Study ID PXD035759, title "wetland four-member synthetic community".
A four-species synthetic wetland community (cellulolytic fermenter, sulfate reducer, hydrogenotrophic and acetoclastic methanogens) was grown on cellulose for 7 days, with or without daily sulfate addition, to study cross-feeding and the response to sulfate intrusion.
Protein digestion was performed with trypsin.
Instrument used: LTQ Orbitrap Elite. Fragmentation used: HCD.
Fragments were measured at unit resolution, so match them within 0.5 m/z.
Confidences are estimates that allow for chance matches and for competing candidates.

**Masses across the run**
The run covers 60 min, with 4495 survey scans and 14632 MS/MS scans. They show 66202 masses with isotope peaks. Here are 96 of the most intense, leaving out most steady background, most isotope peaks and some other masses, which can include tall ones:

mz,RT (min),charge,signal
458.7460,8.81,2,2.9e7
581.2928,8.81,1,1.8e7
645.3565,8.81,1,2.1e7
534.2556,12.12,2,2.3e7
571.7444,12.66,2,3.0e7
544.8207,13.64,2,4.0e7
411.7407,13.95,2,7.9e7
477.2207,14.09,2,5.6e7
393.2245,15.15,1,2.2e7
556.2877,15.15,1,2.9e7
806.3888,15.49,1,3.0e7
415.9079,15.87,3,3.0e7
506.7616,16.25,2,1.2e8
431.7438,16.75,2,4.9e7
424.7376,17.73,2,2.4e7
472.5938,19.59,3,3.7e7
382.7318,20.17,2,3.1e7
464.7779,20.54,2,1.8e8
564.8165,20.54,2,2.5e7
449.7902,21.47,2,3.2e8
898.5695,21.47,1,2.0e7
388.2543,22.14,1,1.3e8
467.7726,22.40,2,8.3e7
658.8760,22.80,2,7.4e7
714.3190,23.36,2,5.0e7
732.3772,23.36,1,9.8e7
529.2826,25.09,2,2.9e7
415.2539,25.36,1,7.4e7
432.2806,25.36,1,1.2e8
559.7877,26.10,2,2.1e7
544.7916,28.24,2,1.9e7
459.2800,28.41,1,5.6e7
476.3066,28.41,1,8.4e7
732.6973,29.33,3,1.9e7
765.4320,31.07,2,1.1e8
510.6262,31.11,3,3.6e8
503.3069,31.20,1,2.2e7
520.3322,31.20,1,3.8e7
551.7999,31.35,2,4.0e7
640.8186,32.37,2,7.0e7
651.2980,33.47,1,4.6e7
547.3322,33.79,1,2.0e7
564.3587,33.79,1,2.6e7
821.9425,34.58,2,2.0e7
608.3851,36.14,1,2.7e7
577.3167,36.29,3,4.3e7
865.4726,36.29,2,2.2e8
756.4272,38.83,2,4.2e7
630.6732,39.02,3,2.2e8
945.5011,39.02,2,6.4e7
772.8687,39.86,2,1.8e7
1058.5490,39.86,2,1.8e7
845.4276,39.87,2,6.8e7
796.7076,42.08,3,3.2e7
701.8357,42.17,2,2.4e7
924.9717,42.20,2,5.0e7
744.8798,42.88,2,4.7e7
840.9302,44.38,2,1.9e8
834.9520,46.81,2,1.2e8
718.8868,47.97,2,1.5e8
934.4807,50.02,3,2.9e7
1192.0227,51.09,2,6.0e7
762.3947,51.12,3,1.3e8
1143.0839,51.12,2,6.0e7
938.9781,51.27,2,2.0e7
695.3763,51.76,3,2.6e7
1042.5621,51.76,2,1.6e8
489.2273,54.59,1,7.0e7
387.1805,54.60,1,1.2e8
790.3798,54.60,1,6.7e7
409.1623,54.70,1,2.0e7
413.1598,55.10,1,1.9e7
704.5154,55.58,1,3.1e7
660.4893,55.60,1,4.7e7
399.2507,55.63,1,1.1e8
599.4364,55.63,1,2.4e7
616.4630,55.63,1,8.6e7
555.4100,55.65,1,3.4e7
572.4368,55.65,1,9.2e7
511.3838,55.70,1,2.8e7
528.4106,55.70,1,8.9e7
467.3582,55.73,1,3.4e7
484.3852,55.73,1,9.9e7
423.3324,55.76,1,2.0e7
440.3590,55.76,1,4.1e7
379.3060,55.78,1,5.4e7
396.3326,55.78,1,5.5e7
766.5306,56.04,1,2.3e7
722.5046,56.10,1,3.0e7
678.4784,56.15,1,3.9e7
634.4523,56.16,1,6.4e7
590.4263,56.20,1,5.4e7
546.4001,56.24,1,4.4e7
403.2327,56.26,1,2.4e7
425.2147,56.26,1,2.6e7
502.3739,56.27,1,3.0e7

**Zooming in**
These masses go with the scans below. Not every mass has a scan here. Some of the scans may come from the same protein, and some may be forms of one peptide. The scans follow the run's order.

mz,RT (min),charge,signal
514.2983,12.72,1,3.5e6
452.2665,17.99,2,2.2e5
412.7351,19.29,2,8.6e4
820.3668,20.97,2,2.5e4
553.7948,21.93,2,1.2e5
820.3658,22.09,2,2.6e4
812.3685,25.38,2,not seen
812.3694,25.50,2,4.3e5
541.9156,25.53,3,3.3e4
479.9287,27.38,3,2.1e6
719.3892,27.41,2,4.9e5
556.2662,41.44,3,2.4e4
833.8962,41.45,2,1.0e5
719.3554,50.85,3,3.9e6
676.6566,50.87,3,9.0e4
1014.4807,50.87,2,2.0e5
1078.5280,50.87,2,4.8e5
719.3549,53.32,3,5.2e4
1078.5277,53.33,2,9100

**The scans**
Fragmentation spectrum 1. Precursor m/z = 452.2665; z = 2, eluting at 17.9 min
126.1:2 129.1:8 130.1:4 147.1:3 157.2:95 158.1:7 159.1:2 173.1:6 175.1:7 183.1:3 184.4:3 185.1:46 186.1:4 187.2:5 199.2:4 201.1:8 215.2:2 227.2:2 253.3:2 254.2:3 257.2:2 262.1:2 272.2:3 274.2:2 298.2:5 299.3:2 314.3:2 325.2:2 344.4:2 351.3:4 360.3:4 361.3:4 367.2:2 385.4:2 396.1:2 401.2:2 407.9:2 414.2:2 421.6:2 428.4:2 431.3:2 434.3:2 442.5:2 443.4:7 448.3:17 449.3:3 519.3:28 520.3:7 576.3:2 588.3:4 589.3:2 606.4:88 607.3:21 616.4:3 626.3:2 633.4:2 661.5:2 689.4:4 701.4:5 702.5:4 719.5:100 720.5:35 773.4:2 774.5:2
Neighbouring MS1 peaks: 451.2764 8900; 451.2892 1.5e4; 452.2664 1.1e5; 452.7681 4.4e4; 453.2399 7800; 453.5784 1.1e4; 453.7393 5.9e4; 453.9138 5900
Fragment matches:
- y1, 175.1
- y2, 274.2
- y3, 361.3
- y4, 448.3
- y5, 519.3
- y6, 606.4
- y7, 719.5
- b2, 185.1
- b3, 298.2
- b4, 385.4
- y2-NH3, 257.2
- y6-H2O, 588.3
- a2, 157.2
- y4 isotope, 449.3
- y5 isotope, 520.3
- y6 isotope, 607.3
- y7 isotope, 720.5
Top hit: AILSASSVR - very strong
Protein: Phosphoribosylformylglycinamidine synthase (Ccel_0499, B8I6I9)

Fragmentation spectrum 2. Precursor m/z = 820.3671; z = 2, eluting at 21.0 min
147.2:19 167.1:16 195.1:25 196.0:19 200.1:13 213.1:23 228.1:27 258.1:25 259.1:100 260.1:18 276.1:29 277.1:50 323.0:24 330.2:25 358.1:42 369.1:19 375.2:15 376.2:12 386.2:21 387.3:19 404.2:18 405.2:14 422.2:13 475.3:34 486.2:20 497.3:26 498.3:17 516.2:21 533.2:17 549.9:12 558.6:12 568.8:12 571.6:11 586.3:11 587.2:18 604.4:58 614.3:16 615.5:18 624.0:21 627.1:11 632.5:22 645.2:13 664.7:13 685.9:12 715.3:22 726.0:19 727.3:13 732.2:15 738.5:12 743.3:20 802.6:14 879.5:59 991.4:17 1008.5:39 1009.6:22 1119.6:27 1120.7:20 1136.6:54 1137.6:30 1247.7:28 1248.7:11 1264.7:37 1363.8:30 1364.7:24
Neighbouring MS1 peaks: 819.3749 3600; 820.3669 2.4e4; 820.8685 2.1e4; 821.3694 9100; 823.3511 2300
Fragment matches:
- y1, 147.2
- y2, 276.1
- y3, 404.2
- y4, 475.3
- y5, 604.4
- y7, 879.5
- y8, 1008.5
- y9, 1136.6
- y9 2+, 568.8
- y10, 1264.7
- y11, 1363.8
- b2, 277.1
- b5, 632.5
- y3-H2O, 386.2
- y9-NH3, 1119.6
- y10-NH3, 1247.7
- b2-H2O, 259.1
- b3-H2O, 358.1
- b4-H2O, 486.2
- b5-H2O, 614.3
- b5-NH3, 615.5
- b6-H2O, 743.3
- y8 isotope, 1009.6
- y9-NH3 isotope, 1120.7
- y9 isotope, 1137.6
- y10-NH3 isotope, 1248.7
Top hit: EM[Oxidation]VQQEFQEAQEK - very strong
Protein: Peptide chain release factor 1 (prfA, B8I562)

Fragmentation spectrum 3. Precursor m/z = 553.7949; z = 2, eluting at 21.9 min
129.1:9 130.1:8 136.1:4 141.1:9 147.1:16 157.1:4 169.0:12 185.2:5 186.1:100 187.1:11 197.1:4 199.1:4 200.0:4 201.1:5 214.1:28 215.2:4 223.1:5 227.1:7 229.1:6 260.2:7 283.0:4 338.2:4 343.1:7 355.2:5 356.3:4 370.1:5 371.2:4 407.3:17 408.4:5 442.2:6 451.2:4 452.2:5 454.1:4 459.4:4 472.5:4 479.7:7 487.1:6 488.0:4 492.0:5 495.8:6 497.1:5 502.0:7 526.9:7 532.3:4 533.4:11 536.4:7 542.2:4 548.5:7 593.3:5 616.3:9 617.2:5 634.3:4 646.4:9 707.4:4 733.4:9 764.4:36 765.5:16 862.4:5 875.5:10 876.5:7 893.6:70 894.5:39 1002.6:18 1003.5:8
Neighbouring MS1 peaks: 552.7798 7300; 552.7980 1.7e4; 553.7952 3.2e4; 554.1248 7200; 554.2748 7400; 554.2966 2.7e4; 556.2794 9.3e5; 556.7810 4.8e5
Fragment matches:
- y1, 147.1
- y2, 260.2
- y3, 407.3
- y5, 593.3
- y6, 707.4
- y7, 764.4
- y8, 893.6
- b2, 214.1
- b3, 343.1
- y1-H2O, 129.1
- y8-H2O, 875.5
- b2-NH3, 197.1
- a2, 186.1
- y3 isotope, 408.4
- y7 isotope, 765.5
- y8 isotope, 894.5
Top hit: NVEGNSVFIK - very strong
Protein: Rubrerythrin (Ccel_1869, B8I374)

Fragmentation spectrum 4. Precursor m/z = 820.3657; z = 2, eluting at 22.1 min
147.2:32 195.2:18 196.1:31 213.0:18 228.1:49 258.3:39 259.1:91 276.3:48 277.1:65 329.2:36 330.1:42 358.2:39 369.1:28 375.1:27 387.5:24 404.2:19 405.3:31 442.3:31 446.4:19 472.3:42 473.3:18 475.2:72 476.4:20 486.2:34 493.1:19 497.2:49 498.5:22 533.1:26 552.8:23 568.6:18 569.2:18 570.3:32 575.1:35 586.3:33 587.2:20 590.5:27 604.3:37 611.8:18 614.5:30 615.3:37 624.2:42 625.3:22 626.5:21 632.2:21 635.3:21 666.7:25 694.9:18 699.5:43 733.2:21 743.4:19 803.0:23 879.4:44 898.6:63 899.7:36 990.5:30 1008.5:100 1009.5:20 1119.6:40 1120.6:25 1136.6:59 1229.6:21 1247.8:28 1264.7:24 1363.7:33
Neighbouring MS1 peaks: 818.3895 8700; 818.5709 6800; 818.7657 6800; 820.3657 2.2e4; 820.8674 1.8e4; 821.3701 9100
The same precursor as scan 2. The peaks in common include that scan's y3, y4, y5, y7, y8, y9, y10 and y11.
Fragment matches:
- y1, 147.2
- y2, 276.3
- y3, 404.2
- y4, 475.2
- y5, 604.3
- y7, 879.4
- y8, 1008.5
- y9, 1136.6
- y10, 1264.7
- y11, 1363.7
- b2, 277.1
- b5, 632.2
- b2-H2O, 259.1
- b3-H2O, 358.2
- b4-H2O, 486.2
- b5-NH3, 615.3
- b6-H2O, 743.4
- y4 isotope, 476.4
- y8 isotope, 1009.5
Top hit: EM[Oxidation]VQQEFQEAQEK - very strong
Protein: Peptide chain release factor 1 (prfA, B8I562)

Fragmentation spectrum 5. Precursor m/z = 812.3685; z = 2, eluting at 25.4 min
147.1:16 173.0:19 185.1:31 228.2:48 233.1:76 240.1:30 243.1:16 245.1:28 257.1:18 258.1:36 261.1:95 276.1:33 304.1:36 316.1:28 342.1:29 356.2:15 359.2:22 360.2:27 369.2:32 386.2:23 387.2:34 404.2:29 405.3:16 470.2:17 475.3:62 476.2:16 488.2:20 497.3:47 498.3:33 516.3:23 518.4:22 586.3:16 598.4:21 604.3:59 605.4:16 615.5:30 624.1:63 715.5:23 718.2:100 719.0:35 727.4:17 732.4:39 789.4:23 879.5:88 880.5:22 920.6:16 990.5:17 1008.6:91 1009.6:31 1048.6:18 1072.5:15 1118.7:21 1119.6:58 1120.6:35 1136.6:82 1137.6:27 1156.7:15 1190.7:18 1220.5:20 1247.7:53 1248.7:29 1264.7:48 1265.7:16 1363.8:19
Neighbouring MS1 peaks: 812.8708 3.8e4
Against scan 4, the neutral mass is about 15.99 Da lighter. The peaks in common include that scan's y3, y4, y5, y7, y8, y9, y10 and y11. Moved by the same mass: scan 4's b2 to 261.1.
Fragment matches:
- y1, 147.1
- y2, 276.1
- y3, 404.2
- y4, 475.3
- y5, 604.3
- y6, 732.4
- y7, 879.5
- y8, 1008.6
- y9, 1136.6
- y10, 1264.7
- y11, 1363.8
- b2, 261.1
- b3, 360.2
- b4, 488.2
- b10, 1220.5
- y3-H2O, 386.2
- y5-H2O, 586.3
- y6-NH3, 715.5
- y8-H2O, 990.5
- b2-H2O, 243.1
- b4-H2O, 470.2
- b5-H2O, 598.4
- b6-H2O, 727.4
- a2, 233.1
- y4 isotope, 476.2
- y5 isotope, 605.4
- y7 isotope, 880.5
- y8 isotope, 1009.6
- y9 isotope, 1137.6
- y10 isotope, 1265.7
Top hit: EMVQQEFQEAQEK - very strong
Protein: Peptide chain release factor 1 (prfA, B8I562)

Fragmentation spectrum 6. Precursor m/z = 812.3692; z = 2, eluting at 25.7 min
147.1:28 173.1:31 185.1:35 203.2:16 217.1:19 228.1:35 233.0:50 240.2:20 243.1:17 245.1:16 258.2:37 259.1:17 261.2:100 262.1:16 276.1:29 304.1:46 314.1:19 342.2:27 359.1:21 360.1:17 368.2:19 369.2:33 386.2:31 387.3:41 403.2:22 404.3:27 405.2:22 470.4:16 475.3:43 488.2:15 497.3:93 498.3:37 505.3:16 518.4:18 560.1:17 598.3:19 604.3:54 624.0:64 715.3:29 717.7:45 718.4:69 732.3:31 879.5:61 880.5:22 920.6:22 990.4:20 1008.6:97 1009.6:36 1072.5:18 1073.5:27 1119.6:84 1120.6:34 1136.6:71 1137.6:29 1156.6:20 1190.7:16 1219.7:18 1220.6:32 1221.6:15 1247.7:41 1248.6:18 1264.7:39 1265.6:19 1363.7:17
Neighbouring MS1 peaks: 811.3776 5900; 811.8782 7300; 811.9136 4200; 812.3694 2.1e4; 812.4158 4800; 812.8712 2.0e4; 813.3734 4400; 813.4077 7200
Same precursor as scan 5 and at about the same time. The peaks in common include scan 5's y4, y5, y6, y7, y8, y9, y10 and y11.
Fragment matches:
- y1, 147.1
- y2, 276.1
- y3, 404.3
- y4, 475.3
- y5, 604.3
- y6, 732.3
- y7, 879.5
- y8, 1008.6
- y9, 1136.6
- y10, 1264.7
- y11, 1363.7
- b2, 261.2
- b4, 488.2
- b10, 1220.6
- y3-NH3, 387.3
- y6-NH3, 715.3
- b2-H2O, 243.1
- b3-H2O, 342.2
- b4-H2O, 470.4
- b5-H2O, 598.3
- a2, 233.0
- y7 isotope, 880.5
- y8 isotope, 1009.6
- y9 isotope, 1137.6
- b10 isotope, 1221.6
- y10 isotope, 1265.6
Top hit: EMVQQEFQEAQEK - very strong
Protein: Peptide chain release factor 1 (prfA, B8I562)

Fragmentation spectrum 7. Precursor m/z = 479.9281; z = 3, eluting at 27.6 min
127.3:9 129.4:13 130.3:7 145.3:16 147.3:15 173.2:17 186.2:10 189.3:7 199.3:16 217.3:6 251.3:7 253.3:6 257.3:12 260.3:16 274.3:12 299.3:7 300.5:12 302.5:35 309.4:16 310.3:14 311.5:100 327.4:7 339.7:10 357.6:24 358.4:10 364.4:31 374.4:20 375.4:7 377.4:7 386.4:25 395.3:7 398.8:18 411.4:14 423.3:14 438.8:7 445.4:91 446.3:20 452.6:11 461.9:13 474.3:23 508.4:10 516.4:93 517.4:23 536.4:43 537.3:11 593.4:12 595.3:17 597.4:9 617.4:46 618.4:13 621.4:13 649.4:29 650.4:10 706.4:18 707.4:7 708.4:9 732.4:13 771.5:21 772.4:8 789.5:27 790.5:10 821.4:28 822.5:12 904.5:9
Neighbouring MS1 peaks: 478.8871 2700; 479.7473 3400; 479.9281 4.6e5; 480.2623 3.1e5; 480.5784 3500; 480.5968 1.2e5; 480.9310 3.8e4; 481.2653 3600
Fragment matches:
- y1, 147.3
- y2, 260.3
- y3, 374.4
- y4, 445.4
- y5, 516.4
- y6, 617.4
- y6 2+, 309.4
- y7, 732.4
- y8, 789.5
- y8 2+, 395.3
- b3, 364.4
- b5, 536.4
- b6, 649.4
- b7, 706.4
- b8, 821.4
- b8 2+, 411.4
- b9 2+, 461.9
- b9-H2O, 904.5
- a2, 199.3
- a5, 508.4
- a6, 621.4
- parent-H2O 3+, 474.3
- y3 isotope, 375.4
- y4 isotope, 446.3
- y5 isotope, 517.4
- b5 isotope, 537.3
- y6 isotope, 618.4
- b6 isotope, 650.4
- b7 isotope, 707.4
- y8 isotope, 790.5
- b8 isotope, 822.5
Top hit: LLHDGIGDTAANLK - very strong
Protein: Rubrerythrin (Ccel_1869, B8I374)

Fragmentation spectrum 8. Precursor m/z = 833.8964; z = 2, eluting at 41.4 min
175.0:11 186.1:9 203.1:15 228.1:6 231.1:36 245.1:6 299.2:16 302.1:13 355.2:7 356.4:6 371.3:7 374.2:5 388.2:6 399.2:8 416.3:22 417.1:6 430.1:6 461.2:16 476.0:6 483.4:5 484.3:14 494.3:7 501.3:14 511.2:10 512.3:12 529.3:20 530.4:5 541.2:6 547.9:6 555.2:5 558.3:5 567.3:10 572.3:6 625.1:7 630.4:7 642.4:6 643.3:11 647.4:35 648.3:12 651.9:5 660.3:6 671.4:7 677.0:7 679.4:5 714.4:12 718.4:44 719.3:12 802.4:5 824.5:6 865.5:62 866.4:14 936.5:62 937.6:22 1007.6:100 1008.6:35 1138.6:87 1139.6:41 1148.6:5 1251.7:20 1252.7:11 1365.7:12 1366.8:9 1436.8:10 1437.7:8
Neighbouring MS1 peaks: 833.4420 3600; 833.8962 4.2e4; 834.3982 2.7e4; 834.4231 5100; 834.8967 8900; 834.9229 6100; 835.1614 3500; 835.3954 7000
Fragment matches:
- y1, 175.0
- y3, 374.2
- y4, 461.2
- y6, 647.4
- y7, 718.4
- y8, 865.5
- y9, 936.5
- y10, 1007.6
- y11, 1138.6
- y12, 1251.7
- y13, 1365.7
- y14, 1436.8
- b2, 231.1
- b3, 302.1
- b4, 416.3
- b5, 529.3
- b6, 660.3
- b8, 802.4
- y5-H2O, 572.3
- y6-NH3, 630.4
- b4-NH3, 399.2
- b5-H2O, 511.2
- b5-NH3, 512.3
- b6-H2O, 642.4
- b6-NH3, 643.3
- b7-NH3, 714.4
- a2, 203.1
- a4, 388.2
- a5, 501.3
- b5 isotope, 530.4
- y6 isotope, 648.3
- y7 isotope, 719.3
- y8 isotope, 866.4
- y9 isotope, 937.6
- y10 isotope, 1008.6
- y11 isotope, 1139.6
- y12 isotope, 1252.7
- y13 isotope, 1366.8
- y14 isotope, 1437.7
Top hit: TEANLMAAFAGESQAR - very strong
Protein: Rubrerythrin (Ccel_1869, B8I374)

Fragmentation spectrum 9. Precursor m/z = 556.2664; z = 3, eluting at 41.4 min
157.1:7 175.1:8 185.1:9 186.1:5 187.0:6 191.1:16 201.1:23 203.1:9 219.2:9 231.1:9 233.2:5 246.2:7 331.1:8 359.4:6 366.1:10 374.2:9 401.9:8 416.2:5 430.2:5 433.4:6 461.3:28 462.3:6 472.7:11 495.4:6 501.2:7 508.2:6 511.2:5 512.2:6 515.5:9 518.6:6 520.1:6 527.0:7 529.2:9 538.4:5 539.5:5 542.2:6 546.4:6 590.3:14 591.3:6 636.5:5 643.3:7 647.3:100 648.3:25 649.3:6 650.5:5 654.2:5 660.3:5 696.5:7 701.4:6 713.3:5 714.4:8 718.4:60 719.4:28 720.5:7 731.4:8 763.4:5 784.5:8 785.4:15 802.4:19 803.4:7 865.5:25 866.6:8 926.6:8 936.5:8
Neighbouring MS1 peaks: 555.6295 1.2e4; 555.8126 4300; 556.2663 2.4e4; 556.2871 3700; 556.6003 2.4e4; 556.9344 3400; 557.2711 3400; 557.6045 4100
Same neutral mass as scan 8, at another charge and at about the same time. Recurring here: scan 8's b8, y1, y3, y4, y6, y7, y8 and y9.
Fragment matches:
- y1, 175.1
- y2, 246.2
- y3, 374.2
- y4, 461.3
- y5, 590.3
- y6, 647.3
- y7, 718.4
- y8, 865.5
- y8 2+, 433.4
- y9, 936.5
- b2, 231.1
- b4, 416.2
- b5, 529.2
- b6, 660.3
- b7, 731.4
- b8, 802.4
- b8 2+, 401.9
- b11 2+, 539.5
- b6-NH3, 643.3
- b7-NH3, 714.4
- b8-NH3, 785.4
- a2, 203.1
- y4 isotope, 462.3
- y5 isotope, 591.3
- y6 isotope, 648.3
- y7 isotope, 719.4
- b8 isotope, 803.4
- y8 isotope, 866.6
Top hit: TEANLMAAFAGESQAR - very strong
Protein: Rubrerythrin (Ccel_1869, B8I374)

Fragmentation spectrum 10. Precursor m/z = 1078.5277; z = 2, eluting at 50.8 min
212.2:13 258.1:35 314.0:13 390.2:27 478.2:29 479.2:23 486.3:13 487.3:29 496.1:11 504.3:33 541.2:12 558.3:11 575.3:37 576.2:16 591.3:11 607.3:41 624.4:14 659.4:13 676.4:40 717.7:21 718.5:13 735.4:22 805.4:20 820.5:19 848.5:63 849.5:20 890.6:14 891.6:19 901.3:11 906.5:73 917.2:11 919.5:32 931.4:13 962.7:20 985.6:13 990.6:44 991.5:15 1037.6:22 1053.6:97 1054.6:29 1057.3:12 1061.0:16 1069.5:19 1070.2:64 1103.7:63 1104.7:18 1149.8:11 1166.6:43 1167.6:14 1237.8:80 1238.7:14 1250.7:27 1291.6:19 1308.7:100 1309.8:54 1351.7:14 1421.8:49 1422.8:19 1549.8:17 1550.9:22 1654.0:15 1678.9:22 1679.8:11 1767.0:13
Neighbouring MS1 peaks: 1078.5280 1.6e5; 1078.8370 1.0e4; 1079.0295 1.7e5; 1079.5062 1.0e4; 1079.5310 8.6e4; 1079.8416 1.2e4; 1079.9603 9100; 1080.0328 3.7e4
Fragment matches:
- y3, 390.2
- y4, 504.3
- y5, 575.3
- y6, 676.4
- y7, 805.4
- y8, 906.5
- y9, 1053.6
- y10, 1166.6
- y11, 1237.8
- y12, 1308.7
- y13, 1421.8
- y14, 1549.8
- y15, 1678.9
- b2, 258.1
- b4, 478.2
- b5, 607.3
- b6, 735.4
- b7, 848.5
- b8, 919.5
- b9, 990.6
- b10, 1103.7
- b11, 1250.7
- b12, 1351.7
- b16, 1767.0
- y4-H2O, 486.3
- y4-NH3, 487.3
- y5-NH3, 558.3
- y6-NH3, 659.4
- y12-NH3, 1291.6
- a7, 820.5
- a8, 891.6
- parent-H2O 2+, 1069.5
- y5 isotope, 576.2
- b7 isotope, 849.5
- b9 isotope, 991.5
- y9 isotope, 1054.6
- b10 isotope, 1104.7
- y10 isotope, 1167.6
- y11 isotope, 1238.7
- y12 isotope, 1309.8
- y13 isotope, 1422.8
- y15 isotope, 1679.8
Top hit: KEGYEQIAALFTETANNEK - very strong
Protein: Rubrerythrin (Ccel_1869, B8I374)

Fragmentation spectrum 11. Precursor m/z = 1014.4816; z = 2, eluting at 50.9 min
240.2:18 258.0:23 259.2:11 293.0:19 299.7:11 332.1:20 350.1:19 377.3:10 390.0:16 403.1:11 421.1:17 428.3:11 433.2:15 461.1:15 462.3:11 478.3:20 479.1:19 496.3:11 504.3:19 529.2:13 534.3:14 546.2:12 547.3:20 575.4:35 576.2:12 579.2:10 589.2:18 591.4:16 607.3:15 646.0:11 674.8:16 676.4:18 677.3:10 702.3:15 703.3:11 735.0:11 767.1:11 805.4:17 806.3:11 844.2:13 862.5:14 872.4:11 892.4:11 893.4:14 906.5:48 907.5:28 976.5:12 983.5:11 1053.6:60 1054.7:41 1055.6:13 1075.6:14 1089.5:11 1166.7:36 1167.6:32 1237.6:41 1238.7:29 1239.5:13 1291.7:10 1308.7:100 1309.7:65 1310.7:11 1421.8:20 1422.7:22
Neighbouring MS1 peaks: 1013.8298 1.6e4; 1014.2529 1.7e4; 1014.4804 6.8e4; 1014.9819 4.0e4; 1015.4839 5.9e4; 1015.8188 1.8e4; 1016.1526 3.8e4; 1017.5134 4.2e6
Relative to scan 10, the neutral mass is about 128.09 Da lighter. The peaks in common include scan 10's y6, y7, y8, y9, y10, y11, y12 and y13. Shifted by that mass: scan 10's b4 to 350.1 (b3 here), b6 to 607.3 (b5 here), b9 to 862.5 (b8 here).
Fragment matches:
- y4, 504.3
- y5, 575.4
- y6, 676.4
- y7, 805.4
- y8, 906.5
- y9, 1053.6
- y10, 1166.7
- y11, 1237.6
- y12, 1308.7
- y13, 1421.8
- b3, 350.1
- b5, 607.3
- b8, 862.5
- y12-NH3, 1291.7
- b3-H2O, 332.1
- b5-H2O, 589.2
- b6-H2O, 702.3
- a5, 579.2
- y5 isotope, 576.2
- y6 isotope, 677.3
- y7 isotope, 806.3
- y8 isotope, 907.5
- y9 isotope, 1054.7
- y10 isotope, 1167.6
- y11 isotope, 1238.7
- y12 isotope, 1309.7
- y13 isotope, 1422.7
Top hit: EGYEQIAALFTETANNEK - very strong
Protein: Rubrerythrin (Ccel_1869, B8I374)

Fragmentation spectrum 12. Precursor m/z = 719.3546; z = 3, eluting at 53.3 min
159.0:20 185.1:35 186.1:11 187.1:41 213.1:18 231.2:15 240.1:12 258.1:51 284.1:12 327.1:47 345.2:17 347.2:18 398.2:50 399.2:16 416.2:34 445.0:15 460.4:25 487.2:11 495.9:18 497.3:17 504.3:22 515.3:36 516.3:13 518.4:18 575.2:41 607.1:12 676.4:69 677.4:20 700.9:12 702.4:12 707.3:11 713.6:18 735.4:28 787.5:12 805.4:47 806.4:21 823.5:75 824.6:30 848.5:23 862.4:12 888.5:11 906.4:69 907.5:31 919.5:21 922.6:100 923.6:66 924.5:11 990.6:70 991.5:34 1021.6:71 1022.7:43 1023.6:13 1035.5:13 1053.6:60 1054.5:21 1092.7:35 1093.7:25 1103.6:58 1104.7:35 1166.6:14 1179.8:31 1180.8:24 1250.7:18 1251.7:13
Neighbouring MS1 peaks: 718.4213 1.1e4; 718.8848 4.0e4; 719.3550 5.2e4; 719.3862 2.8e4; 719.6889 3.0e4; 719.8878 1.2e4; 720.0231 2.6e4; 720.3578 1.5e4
Same neutral mass as scan 10, at another charge, but 3 min later. Shared peaks include that scan's b10, b11, y4, y5, y7, y8, y9 and y10.
Fragment matches:
- y4, 504.3
- y5, 575.2
- y7, 805.4
- y8, 906.4
- y9, 1053.6
- y10, 1166.6
- b2, 258.1
- b5, 607.1
- b6, 735.4
- b7, 848.5
- b8, 919.5
- b9, 990.6
- b9 2+, 495.9
- b10, 1103.6
- b11, 1250.7
- y7-H2O, 787.5
- y8-H2O, 888.5
- y9-H2O 2+, 518.4
- y13-H2O 2+, 702.4
- a6, 707.3
- b2-H2O or b4 2+, 240.1
- b8 2+ or b4-H2O, 460.4
- y6 or b12 2+, 676.4
- parent-H2O 3+, 713.6
- y7 isotope, 806.4
- y8 isotope, 907.5
- b9 isotope, 991.5
- y9 isotope, 1054.5
- b10 isotope, 1104.7
- b11 isotope, 1251.7
Top hit: KEGYEQIAALFTETANNEK - very strong
Protein: Rubrerythrin (Ccel_1869, B8I374)

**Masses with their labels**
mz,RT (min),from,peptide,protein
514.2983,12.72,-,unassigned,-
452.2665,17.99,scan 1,AILSASSVR,Phosphoribosylformylglycinamidine synthase (B8I6I9)
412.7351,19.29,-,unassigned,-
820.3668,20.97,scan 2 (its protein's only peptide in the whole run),EM[Oxidation]VQQEFQEAQEK,prfA (rests on one peptide)
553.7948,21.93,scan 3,NVEGNSVFIK,Rubrerythrin (B8I374)
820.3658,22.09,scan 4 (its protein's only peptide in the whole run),EM[Oxidation]VQQEFQEAQEK,prfA (rests on one peptide)
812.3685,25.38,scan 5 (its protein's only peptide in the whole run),EMVQQEFQEAQEK,prfA (rests on one peptide)
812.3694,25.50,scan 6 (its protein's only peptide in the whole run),EMVQQEFQEAQEK,prfA (rests on one peptide)
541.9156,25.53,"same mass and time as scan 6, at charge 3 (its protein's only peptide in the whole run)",EMVQQEFQEAQEK,prfA (rests on one peptide)
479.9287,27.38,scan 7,LLHDGIGDTAANLK,Rubrerythrin (B8I374)
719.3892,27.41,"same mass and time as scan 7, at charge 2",LLHDGIGDTAANLK,Rubrerythrin (B8I374)
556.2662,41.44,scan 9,TEANLMAAFAGESQAR,Rubrerythrin (B8I374)
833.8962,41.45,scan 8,TEANLMAAFAGESQAR,Rubrerythrin (B8I374)
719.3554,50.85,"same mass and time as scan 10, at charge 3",KEGYEQIAALFTETANNEK,Rubrerythrin (B8I374)
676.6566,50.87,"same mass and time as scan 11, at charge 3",EGYEQIAALFTETANNEK,Rubrerythrin (B8I374)
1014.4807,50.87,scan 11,EGYEQIAALFTETANNEK,Rubrerythrin (B8I374)
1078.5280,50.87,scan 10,KEGYEQIAALFTETANNEK,Rubrerythrin (B8I374)
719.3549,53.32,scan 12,KEGYEQIAALFTETANNEK,Rubrerythrin (B8I374)
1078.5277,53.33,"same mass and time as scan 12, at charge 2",KEGYEQIAALFTETANNEK,Rubrerythrin (B8I374)

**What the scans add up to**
- Scans 3, 7, 8, 9, 10, 11 and 12: 5 peptides of Rubrerythrin (Ccel_1869, B8I374). These scans cover residues 9-24, 36-54, 63-76 and 129-138 of its 179 residues.